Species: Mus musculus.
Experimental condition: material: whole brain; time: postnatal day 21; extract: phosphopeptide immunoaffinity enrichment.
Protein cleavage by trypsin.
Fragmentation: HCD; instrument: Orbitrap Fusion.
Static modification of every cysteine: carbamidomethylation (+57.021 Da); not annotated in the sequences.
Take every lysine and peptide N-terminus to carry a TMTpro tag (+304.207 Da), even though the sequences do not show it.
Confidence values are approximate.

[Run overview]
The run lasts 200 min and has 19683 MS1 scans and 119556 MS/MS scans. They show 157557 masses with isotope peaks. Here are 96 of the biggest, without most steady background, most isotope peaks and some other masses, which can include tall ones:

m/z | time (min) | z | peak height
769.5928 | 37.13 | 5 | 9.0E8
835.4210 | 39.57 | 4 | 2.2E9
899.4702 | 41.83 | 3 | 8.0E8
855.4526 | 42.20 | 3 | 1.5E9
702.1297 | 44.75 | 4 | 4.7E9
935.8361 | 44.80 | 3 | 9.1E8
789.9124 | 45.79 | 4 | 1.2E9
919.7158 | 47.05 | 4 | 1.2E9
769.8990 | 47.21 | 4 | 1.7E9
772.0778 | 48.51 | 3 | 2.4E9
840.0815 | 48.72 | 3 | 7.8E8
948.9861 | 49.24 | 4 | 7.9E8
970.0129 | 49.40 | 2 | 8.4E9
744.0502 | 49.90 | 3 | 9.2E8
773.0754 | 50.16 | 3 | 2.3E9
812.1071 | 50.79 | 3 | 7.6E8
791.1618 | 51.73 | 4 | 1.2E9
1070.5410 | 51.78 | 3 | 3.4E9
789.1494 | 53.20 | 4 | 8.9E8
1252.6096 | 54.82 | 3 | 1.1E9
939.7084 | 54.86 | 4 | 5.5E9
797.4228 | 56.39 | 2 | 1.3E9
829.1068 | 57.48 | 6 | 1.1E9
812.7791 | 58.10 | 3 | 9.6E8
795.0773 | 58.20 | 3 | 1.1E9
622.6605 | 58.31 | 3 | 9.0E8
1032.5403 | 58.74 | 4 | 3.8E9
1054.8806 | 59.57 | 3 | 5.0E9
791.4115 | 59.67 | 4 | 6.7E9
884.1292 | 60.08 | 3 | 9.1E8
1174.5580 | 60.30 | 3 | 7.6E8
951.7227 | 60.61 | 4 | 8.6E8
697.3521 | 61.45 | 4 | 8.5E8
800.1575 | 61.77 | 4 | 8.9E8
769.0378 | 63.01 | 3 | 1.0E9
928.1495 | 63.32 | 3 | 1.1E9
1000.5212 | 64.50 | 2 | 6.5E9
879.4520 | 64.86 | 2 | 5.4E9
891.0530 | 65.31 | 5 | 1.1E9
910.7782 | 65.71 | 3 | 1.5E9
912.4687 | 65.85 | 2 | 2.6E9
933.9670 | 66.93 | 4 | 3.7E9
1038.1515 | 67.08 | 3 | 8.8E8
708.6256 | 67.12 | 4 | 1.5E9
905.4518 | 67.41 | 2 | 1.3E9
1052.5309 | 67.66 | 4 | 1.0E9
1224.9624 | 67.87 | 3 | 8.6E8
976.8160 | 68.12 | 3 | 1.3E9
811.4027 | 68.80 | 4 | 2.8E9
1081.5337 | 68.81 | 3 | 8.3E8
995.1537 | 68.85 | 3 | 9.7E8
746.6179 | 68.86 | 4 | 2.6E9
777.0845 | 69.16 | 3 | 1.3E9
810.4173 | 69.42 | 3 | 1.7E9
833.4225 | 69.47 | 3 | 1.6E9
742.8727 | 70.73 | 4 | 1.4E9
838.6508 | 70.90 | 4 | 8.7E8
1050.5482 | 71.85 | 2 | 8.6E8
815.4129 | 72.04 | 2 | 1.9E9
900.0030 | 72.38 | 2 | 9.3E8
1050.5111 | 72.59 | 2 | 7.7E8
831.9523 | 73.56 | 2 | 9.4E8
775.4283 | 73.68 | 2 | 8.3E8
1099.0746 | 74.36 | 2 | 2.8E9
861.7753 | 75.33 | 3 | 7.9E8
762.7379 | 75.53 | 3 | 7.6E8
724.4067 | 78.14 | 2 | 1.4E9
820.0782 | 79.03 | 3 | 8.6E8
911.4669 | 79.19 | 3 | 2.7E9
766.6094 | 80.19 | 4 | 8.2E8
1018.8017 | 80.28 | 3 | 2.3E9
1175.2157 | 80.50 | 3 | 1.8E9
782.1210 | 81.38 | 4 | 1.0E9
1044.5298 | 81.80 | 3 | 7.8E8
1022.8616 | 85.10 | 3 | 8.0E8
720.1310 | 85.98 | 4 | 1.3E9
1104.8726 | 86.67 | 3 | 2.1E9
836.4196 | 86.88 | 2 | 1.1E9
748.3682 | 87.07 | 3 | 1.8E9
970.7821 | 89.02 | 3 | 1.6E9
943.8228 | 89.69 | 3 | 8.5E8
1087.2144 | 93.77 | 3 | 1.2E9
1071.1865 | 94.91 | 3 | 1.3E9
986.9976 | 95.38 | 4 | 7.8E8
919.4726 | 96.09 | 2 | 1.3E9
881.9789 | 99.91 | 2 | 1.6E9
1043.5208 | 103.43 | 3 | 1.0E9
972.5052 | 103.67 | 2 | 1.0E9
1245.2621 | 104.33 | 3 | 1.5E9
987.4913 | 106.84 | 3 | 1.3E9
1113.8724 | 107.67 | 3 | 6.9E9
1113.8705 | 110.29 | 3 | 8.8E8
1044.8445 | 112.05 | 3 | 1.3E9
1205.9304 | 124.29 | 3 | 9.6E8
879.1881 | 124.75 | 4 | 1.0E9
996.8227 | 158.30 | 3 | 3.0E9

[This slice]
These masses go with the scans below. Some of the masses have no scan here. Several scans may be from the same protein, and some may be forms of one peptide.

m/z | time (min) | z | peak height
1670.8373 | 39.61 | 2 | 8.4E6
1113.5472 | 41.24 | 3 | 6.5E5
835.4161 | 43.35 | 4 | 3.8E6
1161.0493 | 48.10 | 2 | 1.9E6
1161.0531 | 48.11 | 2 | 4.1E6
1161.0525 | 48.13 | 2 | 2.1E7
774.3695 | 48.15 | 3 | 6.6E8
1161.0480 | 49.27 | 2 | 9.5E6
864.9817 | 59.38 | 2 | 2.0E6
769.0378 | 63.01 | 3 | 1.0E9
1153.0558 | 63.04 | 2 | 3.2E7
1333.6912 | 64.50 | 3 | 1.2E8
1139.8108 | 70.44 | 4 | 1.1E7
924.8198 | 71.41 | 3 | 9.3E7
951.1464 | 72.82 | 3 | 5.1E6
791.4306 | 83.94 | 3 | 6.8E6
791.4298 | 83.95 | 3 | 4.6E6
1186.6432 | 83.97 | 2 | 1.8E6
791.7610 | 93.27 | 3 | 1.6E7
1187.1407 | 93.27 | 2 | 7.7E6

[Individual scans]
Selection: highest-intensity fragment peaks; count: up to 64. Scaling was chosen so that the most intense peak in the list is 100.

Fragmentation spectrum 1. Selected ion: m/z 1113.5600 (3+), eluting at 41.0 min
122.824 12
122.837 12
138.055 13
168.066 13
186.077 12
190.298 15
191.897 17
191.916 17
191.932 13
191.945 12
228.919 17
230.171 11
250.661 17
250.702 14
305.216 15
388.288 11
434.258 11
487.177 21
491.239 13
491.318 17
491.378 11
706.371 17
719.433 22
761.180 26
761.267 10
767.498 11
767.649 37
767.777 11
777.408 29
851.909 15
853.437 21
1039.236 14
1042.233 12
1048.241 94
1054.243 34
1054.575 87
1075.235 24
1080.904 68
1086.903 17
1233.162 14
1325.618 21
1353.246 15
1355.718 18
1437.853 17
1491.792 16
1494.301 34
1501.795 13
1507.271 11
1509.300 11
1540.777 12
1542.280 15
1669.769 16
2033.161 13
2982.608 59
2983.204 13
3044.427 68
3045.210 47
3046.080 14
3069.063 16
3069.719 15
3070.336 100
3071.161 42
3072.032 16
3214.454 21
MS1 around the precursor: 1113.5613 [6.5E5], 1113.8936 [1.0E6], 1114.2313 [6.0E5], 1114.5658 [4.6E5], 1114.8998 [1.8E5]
Likeliest peptide: ENSAAPS(ph)PGRPQSAS(ph)PAKEEQK (40%); or ENSAAPS(ph)PGRPQS(ph)ASPAKEEQK (15%); or something unlisted (45%)
Protein: Paralemmin-1 (Palm, Q9Z0P4), if the peptide is right
Fragment ions for the leading candidate: 1437.853 y7; 719.433 y7++; 434.258 b1; 706.371 b4; 777.408 b5; 1080.904 parent-H3PO4+++; 305.216 tag ion

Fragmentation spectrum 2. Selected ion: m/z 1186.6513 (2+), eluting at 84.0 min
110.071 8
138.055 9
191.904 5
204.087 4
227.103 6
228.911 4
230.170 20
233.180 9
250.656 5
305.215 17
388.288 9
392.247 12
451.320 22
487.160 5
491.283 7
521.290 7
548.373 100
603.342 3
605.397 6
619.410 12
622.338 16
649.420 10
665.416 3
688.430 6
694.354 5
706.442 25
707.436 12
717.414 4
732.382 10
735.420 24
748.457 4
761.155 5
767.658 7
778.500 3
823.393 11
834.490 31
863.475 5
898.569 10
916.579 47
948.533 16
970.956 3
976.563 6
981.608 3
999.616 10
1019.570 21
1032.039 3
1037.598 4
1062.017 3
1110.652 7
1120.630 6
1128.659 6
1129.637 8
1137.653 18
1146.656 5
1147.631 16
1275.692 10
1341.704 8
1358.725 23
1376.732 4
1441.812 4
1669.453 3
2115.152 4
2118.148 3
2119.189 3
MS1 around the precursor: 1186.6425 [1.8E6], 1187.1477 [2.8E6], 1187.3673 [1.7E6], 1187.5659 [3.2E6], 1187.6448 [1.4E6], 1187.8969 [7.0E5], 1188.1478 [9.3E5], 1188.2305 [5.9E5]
Likeliest peptide: SETLVNAQQT(ph)PLGTPK (90%)
Protein: Paralemmin-1 (Palm, Q9Z0P4)
Fragment ions: 451.320 y1; 548.373 y2; 649.420 y3; 706.442 y4; 916.579 y6; 392.247 b1; 521.290 b2; 622.338 b3; 735.420 b4; 834.490 b5; 948.533 b6; 1019.570 b7; 1147.631 b8; 1275.692 b9; 688.430 y4-H2O; 898.569 y6-H2O; 999.616 y7-H3PO4; 717.414 b4-H2O; 1358.725 b10-H3PO4; 1137.653 parent-H3PO4++; 305.215 tag ion

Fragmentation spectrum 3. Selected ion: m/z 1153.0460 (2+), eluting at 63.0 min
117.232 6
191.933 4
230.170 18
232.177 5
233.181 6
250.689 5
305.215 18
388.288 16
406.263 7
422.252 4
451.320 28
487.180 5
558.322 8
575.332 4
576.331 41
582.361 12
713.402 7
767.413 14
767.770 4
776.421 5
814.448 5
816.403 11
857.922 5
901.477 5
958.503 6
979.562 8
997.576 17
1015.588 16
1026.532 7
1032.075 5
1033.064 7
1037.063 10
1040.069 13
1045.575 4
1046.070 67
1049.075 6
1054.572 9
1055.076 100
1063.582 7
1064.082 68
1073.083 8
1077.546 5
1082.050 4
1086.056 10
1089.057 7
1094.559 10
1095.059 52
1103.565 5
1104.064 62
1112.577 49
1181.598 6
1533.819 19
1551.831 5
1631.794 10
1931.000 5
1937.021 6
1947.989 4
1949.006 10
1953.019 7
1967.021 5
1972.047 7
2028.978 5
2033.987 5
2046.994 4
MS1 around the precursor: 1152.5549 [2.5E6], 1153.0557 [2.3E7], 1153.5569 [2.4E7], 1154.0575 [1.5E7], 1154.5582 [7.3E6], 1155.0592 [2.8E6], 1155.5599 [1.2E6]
Likeliest peptide: TST(ph)PVRS(ph)PGGSTMMK (98%)
Protein: Paralemmin-1 (Palm, Q9Z0P4)
Fragment ions: 451.320 y1; 582.361 y2; 713.402 y3; 814.448 y4; 901.477 y5; 958.503 y6; 1112.577 y8; 1631.794 y12; 816.403 y12++; 406.263 b1; 1026.532 b6; 1094.559 y8-H2O; 1181.598 y9-H3PO4; 1533.819 y12-H3PO4; 767.413 y12-H3PO4++; 857.922 y13-H3PO4++; 576.331 b3-H3PO4; 1104.064 parent-H3PO4++; 305.215 tag ion

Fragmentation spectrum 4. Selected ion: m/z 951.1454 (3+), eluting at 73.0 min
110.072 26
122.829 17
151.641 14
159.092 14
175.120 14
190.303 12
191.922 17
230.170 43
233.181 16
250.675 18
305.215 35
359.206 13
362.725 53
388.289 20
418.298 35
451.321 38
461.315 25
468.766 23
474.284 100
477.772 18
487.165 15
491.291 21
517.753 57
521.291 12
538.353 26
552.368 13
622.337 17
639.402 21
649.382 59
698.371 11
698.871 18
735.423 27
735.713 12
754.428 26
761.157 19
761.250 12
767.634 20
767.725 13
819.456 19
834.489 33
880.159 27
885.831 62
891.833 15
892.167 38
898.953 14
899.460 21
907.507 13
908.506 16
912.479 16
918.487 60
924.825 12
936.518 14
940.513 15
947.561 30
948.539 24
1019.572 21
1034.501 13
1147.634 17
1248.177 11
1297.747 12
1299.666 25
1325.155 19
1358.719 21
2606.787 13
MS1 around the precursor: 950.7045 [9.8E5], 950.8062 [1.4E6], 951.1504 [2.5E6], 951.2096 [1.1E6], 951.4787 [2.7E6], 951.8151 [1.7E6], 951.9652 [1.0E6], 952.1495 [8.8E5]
Against scan 2, the neutral mass is about 479.13 Da heavier. The peaks in common include scan 2's b2, b3, b4, b5, b6, b7 and b8.
Likeliest peptide: SETLVNAQQT(ph)PLGT(ph)PKENR (99%)
Protein: Paralemmin-1 (Palm, Q9Z0P4)
Fragment ions: 175.120 y1; 947.561 y5; 474.284 y5++; 698.371 y9++; 521.291 b2; 622.337 b3; 735.423 b4; 834.489 b5; 948.539 b6; 1019.572 b7; 1147.634 b8; 1297.747 y9-H3PO4; 649.382 y9-H3PO4++; 1358.719 b10-H3PO4; 918.487 parent-H3PO4+++; 305.215 tag ion; 698.871 y9++ 13C

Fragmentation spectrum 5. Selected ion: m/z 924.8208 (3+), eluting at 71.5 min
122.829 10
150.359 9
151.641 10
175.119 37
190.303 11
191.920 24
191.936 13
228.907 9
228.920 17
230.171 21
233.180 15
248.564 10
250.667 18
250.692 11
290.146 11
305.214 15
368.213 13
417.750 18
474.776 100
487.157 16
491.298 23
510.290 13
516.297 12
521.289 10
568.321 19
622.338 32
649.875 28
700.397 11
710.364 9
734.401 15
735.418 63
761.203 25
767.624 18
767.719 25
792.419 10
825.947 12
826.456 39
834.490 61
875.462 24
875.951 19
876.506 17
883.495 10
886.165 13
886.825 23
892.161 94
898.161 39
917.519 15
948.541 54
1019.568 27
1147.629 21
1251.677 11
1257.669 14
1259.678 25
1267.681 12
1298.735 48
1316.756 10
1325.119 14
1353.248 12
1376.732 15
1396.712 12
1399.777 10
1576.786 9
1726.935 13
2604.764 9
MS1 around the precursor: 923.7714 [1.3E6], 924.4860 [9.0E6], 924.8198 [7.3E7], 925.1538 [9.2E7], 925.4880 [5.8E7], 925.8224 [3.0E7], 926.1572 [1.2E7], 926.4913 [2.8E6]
Relative to scan 4, this peptide measures about 78.97 Da lighter. Recurring here: that scan's b2, b3, b4, b5, b6, b7, b8 and y1.
Likeliest peptide: SETLVNAQQTPLGT(ph)PKEN(deam)R (90%)
Protein: Paralemmin-1 (Palm, Q9Z0P4)
Fragment ions: 175.119 y1; 290.146 y2; 474.776 y5++; 1396.712 y9; 521.289 b2; 622.338 b3; 735.418 b4; 834.490 b5; 948.541 b6; 1019.568 b7; 1147.629 b8; 1376.732 b10; 516.297 y6-H3PO4++; 1298.735 y9-H3PO4; 649.875 y9-H3PO4++; 1399.777 y10-H3PO4; 700.397 y10-H3PO4++; 1257.669 b9-H2O; 1726.935 b14-H3PO4; 892.161 parent-H3PO4+++; 305.214 tag ion

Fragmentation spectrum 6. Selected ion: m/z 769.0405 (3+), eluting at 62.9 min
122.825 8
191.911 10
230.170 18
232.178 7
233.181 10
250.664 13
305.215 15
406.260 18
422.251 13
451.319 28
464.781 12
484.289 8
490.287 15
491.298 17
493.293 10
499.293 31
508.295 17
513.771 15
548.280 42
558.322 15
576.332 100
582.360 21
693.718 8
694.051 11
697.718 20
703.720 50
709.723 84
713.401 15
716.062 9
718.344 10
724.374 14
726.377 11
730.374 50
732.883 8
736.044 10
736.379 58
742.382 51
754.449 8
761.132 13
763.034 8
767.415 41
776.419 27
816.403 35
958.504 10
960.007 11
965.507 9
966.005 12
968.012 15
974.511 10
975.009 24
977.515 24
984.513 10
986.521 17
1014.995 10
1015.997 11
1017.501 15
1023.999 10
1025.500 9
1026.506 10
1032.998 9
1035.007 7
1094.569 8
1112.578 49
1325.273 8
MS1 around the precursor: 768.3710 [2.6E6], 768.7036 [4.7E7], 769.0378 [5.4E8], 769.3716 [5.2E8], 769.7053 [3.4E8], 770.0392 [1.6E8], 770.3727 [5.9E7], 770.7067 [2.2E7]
The same neutral mass as scan 3, in a different charge state and at about the same time. Recurring here: scan 3's b1, y1, y2, y3, y6, y8 and y12++.
Likeliest peptide: TST(ph)PVRS(ph)PGGSTMMK (98%)
Protein: Paralemmin-1 (Palm, Q9Z0P4)
Fragment ions: 451.319 y1; 582.360 y2; 713.401 y3; 958.504 y6; 1112.578 y8; 718.344 y10++; 816.403 y12++; 406.260 b1; 493.293 b2; 513.771 b6++; 1094.569 y8-H2O; 767.415 y12-H3PO4++; 576.332 b3-H3PO4; 464.781 b6-H3PO4++; 548.280 b7-H3PO4++; 736.379 parent-H3PO4+++; 763.034 parent-H2O+++; 305.215 tag ion

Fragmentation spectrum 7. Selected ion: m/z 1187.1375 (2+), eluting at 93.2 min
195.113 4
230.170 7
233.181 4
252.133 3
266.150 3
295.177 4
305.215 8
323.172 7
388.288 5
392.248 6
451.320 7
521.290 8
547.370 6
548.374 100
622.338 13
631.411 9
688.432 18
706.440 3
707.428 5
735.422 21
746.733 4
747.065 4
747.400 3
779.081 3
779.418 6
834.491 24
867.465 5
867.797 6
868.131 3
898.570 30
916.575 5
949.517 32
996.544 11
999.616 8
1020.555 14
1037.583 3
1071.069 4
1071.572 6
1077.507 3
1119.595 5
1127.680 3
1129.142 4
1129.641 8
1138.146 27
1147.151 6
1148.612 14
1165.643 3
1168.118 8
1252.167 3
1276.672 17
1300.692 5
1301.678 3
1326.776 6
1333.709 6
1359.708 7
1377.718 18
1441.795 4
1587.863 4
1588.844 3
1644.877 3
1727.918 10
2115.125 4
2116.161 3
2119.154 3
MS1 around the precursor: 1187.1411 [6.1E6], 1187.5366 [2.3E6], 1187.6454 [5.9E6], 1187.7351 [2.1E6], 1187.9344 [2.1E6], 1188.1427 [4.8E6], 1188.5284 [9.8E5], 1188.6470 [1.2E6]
Compared with scan 2, the neutral mass is about 0.97 Da heavier. The peaks in common include that scan's b1, b2, b3, b4, b5, y1 and y2. Moved by the same mass: scan 2's b6 to 949.517, b7 to 1020.555, b8 to 1148.612, b9 to 1276.672.
Likeliest peptide: SETLVN(deam)AQQTPLGT(ph)PK (90%)
Protein: Paralemmin-1 (Palm, Q9Z0P4)
Fragment ions: 451.320 y1; 548.374 y2; 996.544 y6; 392.248 b1; 521.290 b2; 622.338 b3; 735.422 b4; 834.491 b5; 949.517 b6; 1020.555 b7; 1148.612 b8; 1276.672 b9; 1377.718 b10; 1587.863 b12; 1644.877 b13; 631.411 y3-H3PO4; 688.432 y4-H3PO4; 898.570 y6-H3PO4; 999.616 y7-H3PO4; 1127.680 y8-H3PO4; 1326.776 y10-H3PO4; 1441.795 y11-H3PO4; 867.465 y13-H2O++; 1359.708 b10-H2O; 1727.918 b14-H3PO4; 707.428 a4; 1138.146 parent-H3PO4++; 305.215 tag ion

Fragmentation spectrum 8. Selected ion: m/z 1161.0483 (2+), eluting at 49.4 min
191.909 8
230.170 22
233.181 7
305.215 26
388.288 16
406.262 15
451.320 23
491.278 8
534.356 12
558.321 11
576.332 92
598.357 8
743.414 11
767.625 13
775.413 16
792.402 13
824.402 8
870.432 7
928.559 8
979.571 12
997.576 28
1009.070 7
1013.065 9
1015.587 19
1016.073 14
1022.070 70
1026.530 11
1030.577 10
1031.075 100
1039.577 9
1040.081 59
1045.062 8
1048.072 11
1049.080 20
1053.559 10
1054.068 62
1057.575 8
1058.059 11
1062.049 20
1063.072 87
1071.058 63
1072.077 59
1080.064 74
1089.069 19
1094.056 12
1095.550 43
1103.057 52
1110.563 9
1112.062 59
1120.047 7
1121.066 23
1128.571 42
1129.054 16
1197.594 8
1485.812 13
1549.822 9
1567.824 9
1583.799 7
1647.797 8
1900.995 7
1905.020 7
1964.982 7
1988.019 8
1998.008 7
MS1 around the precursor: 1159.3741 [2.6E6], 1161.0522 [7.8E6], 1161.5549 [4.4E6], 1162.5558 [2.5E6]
Against scan 6, the neutral mass is about 15.98 Da heavier. The peaks in common include scan 6's b1 and y1. Shifted by that mass, divided by the ion's charge: that scan's y2 to 598.357, y8 to 1128.571, y12++ to 824.402.
Likeliest peptide: TST(ph)PVRS(ph)PGGSTMM(ox)K (85%); or something unlisted (15%)
Protein: Paralemmin-1 (Palm, Q9Z0P4)
Fragment ions: 451.320 y1; 598.357 y2; 1128.571 y8; 1647.797 y12; 824.402 y12++; 406.262 b1; 870.432 b5; 1026.530 b6; 534.356 y2-CH4SO; 1110.563 y8-H2O; 1197.594 y9-H3PO4; 1549.822 y12-H3PO4; 1583.799 y12-CH4SO; 775.413 y12-H3PO4++; 792.402 y12-CH4SO++; 576.332 b3-H3PO4; 928.559 b6-H3PO4; 1095.550 b7-H3PO4; 1112.062 parent-H3PO4++; 1129.054 parent-CH4SO++; 305.215 tag ion

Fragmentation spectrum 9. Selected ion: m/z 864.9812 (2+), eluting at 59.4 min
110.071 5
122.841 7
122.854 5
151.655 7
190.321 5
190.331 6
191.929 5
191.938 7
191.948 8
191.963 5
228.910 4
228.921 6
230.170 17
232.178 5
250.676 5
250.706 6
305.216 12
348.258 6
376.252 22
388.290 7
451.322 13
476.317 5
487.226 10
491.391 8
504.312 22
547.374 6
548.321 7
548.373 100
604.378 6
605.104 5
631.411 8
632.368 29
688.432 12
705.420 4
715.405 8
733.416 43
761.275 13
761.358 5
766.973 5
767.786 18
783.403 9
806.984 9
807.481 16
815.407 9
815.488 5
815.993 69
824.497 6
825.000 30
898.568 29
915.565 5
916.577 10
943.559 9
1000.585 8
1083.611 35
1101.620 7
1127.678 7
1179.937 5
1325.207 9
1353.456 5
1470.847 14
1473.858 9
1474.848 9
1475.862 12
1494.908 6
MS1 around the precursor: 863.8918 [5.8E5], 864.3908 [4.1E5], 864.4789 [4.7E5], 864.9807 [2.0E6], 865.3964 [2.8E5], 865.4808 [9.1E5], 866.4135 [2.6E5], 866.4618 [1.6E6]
Compared with scan 7, this peptide measures about 644.31 Da lighter. The peaks in common include that scan's y1 and y2. Moved by the same mass: scan 7's b7 to 376.252 (b1 here), b8 to 504.312 (b2 here), b9 to 632.368 (b3 here), b10 to 733.416 (b4 here), b12 to 943.559 (b6 here).
Likeliest peptide: AQQTPLGT(ph)PK (99%)
Protein: Paralemmin-1 (Palm, Q9Z0P4)
Fragment ions: 451.322 y1; 548.373 y2; 376.252 b1; 504.312 b2; 632.368 b3; 733.416 b4; 943.559 b6; 1000.585 b7; 631.411 y3-H3PO4; 688.432 y4-H3PO4; 898.568 y6-H3PO4; 1127.678 y8-H3PO4; 715.405 b4-H2O; 1083.611 b8-H3PO4; 348.258 a1; 476.317 a2; 604.378 a3; 705.420 a4; 915.565 a6; 815.993 parent-H3PO4++; 305.216 tag ion

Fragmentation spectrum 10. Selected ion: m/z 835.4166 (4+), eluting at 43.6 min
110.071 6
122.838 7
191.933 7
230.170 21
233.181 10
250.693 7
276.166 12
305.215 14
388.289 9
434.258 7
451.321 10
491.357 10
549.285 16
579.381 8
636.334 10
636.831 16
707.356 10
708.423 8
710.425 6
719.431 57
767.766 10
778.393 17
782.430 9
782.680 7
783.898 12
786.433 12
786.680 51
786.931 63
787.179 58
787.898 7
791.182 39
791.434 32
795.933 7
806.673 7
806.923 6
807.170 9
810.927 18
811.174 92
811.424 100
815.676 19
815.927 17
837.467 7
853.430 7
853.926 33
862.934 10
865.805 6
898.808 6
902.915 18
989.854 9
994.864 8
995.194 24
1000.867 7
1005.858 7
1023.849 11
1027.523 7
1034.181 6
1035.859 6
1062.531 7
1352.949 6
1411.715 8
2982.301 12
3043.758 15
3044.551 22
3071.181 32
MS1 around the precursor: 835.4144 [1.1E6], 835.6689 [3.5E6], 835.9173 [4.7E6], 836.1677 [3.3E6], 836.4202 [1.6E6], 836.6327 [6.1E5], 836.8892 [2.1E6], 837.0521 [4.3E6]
Likeliest peptide: ENS(ph)AAPSPGRPQSAS(ph)PAKEEQK (30%); or ENSAAPS(ph)PGRPQSAS(ph)PAKEEQK (20%); or ENS(ph)AAPS(ph)PGRPQSASPAKEEQK (15%); or ENSAAPSPGRPQS(ph)AS(ph)PAKEEQK (10%); or something unlisted (25%)
Protein: Paralemmin-1 (Palm, Q9Z0P4), if the peptide is right
Fragment ions for the leading candidate: 451.321 y1; 579.381 y2; 708.423 y3; 837.467 y4; 719.431 y7++; 434.258 b1; 710.425 y7-H2O++; 810.927 parent-H3PO4++++; 305.215 tag ion

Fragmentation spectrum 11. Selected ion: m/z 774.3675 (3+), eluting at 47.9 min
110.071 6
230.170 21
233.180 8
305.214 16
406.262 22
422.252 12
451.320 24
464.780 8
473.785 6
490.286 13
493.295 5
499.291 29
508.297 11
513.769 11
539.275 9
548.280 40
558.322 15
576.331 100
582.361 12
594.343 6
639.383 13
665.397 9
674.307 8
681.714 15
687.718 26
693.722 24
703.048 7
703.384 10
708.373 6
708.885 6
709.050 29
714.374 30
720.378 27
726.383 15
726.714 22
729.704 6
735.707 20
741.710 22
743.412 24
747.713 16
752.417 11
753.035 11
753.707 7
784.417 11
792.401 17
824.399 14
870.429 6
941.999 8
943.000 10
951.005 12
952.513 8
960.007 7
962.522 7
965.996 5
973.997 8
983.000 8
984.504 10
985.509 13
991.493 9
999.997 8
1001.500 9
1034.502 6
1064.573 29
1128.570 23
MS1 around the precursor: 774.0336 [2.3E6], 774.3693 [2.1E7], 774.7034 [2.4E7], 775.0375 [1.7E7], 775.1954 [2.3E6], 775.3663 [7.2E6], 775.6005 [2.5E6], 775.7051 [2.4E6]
Same neutral mass as scan 8, in a different charge state. A modification may sit on another residue here, which would move the fragments between the two sites. The peaks in common include that scan's b1, b5, y1, y8 and y12++.
Likeliest peptide: TST(ph)PVRS(ph)PGGSTM(ox)MK (90%)
Protein: Paralemmin-1 (Palm, Q9Z0P4)
Fragment ions: 451.320 y1; 582.361 y2; 1128.570 y8; 824.399 y12++; 406.262 b1; 493.295 b2; 674.307 b3; 870.429 b5; 513.769 b6++; 665.397 y3-CH4SO; 1064.573 y8-CH4SO; 792.401 y12-CH4SO++; 576.331 b3-H3PO4; 464.780 b6-H3PO4++; 548.280 b7-H3PO4++; 741.710 parent-H3PO4+++; 753.035 parent-CH4SO+++; 305.214 tag ion

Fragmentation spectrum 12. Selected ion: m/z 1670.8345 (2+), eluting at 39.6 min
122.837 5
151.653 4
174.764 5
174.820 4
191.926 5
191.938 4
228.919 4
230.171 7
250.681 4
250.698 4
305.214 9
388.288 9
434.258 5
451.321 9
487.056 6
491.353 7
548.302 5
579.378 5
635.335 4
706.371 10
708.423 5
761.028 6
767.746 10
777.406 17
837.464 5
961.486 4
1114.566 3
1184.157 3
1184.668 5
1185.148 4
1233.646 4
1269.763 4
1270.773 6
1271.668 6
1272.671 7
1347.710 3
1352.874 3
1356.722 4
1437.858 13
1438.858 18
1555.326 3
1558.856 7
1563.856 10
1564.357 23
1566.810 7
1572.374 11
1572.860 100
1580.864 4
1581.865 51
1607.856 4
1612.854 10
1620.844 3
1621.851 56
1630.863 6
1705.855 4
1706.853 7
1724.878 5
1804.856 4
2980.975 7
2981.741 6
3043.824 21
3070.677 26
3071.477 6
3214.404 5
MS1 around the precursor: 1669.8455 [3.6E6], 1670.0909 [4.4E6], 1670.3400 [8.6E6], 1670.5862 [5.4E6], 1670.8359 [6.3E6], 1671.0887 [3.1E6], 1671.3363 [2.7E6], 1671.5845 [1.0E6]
Likeliest peptide: ENSAAPSPGRPQS(ph)AS(ph)PAKEEQK picked at isotope +2 (75%); or ENSAAPSPGRPQ(deam)S(ph)AS(ph)PAKEEQK picked at isotope +1 (15%)
Protein: Paralemmin-1 (Palm, Q9Z0P4)
Fragment ions for the leading candidate: 451.321 y1; 579.378 y2; 708.423 y3; 837.464 y4; 1269.763 y5; 1437.858 y7; 434.258 b1; 548.302 b2; 635.335 b3; 706.371 b4; 777.406 b5; 961.486 b7; 1271.668 b10; 1620.844 parent-H3PO4++; 305.214 tag ion; 1270.773 y5 13C; 1272.671 b10 13C; 1438.858 y7 13C

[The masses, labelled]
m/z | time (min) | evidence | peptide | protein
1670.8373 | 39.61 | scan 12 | ENSAAPSPGRPQS(ph)AS(ph)PAKEEQK picked at isotope +2 (uncertain) | Palm
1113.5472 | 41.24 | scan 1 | ENSAAPS(ph)PGRPQSAS(ph)PAKEEQK (only a guess) | Palm, if the peptide is right
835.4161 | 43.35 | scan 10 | ENS(ph)AAPSPGRPQSAS(ph)PAKEEQK (only a guess) | Palm, if the peptide is right
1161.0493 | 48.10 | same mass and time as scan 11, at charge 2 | TST(ph)PVRS(ph)PGGSTM(ox)MK | Palm
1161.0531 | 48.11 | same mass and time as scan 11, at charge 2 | TST(ph)PVRS(ph)PGGSTM(ox)MK | Palm
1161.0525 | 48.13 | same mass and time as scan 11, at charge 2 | TST(ph)PVRS(ph)PGGSTM(ox)MK | Palm
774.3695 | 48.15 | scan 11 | TST(ph)PVRS(ph)PGGSTM(ox)MK | Palm
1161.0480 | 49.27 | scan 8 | TST(ph)PVRS(ph)PGGSTMM(ox)K | Palm
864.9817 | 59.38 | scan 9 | AQQTPLGT(ph)PK | Palm
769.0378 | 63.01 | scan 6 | TST(ph)PVRS(ph)PGGSTMMK | Palm
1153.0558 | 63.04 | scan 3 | TST(ph)PVRS(ph)PGGSTMMK | Palm
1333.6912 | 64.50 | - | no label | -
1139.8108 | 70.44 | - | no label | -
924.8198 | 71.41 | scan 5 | SETLVNAQQTPLGT(ph)PKEN(deam)R | Palm
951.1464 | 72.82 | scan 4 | SETLVNAQQT(ph)PLGT(ph)PKENR | Palm
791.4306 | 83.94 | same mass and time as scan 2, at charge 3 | SETLVNAQQT(ph)PLGTPK | Palm
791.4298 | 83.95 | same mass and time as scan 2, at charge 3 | SETLVNAQQT(ph)PLGTPK | Palm
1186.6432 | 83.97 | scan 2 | SETLVNAQQT(ph)PLGTPK | Palm
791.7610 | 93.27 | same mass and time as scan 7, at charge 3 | SETLVN(deam)AQQTPLGT(ph)PK | Palm
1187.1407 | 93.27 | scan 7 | SETLVN(deam)AQQTPLGT(ph)PK | Palm

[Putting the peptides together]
- Scans 2, 3, 4, 5, 6, 7, 8, 9, 11 and 12: 5 peptides of Paralemmin-1 (Palm, Q9Z0P4). These scans cover residues 110-165 of its 383 residues. Scans 1 and 10 may belong here too.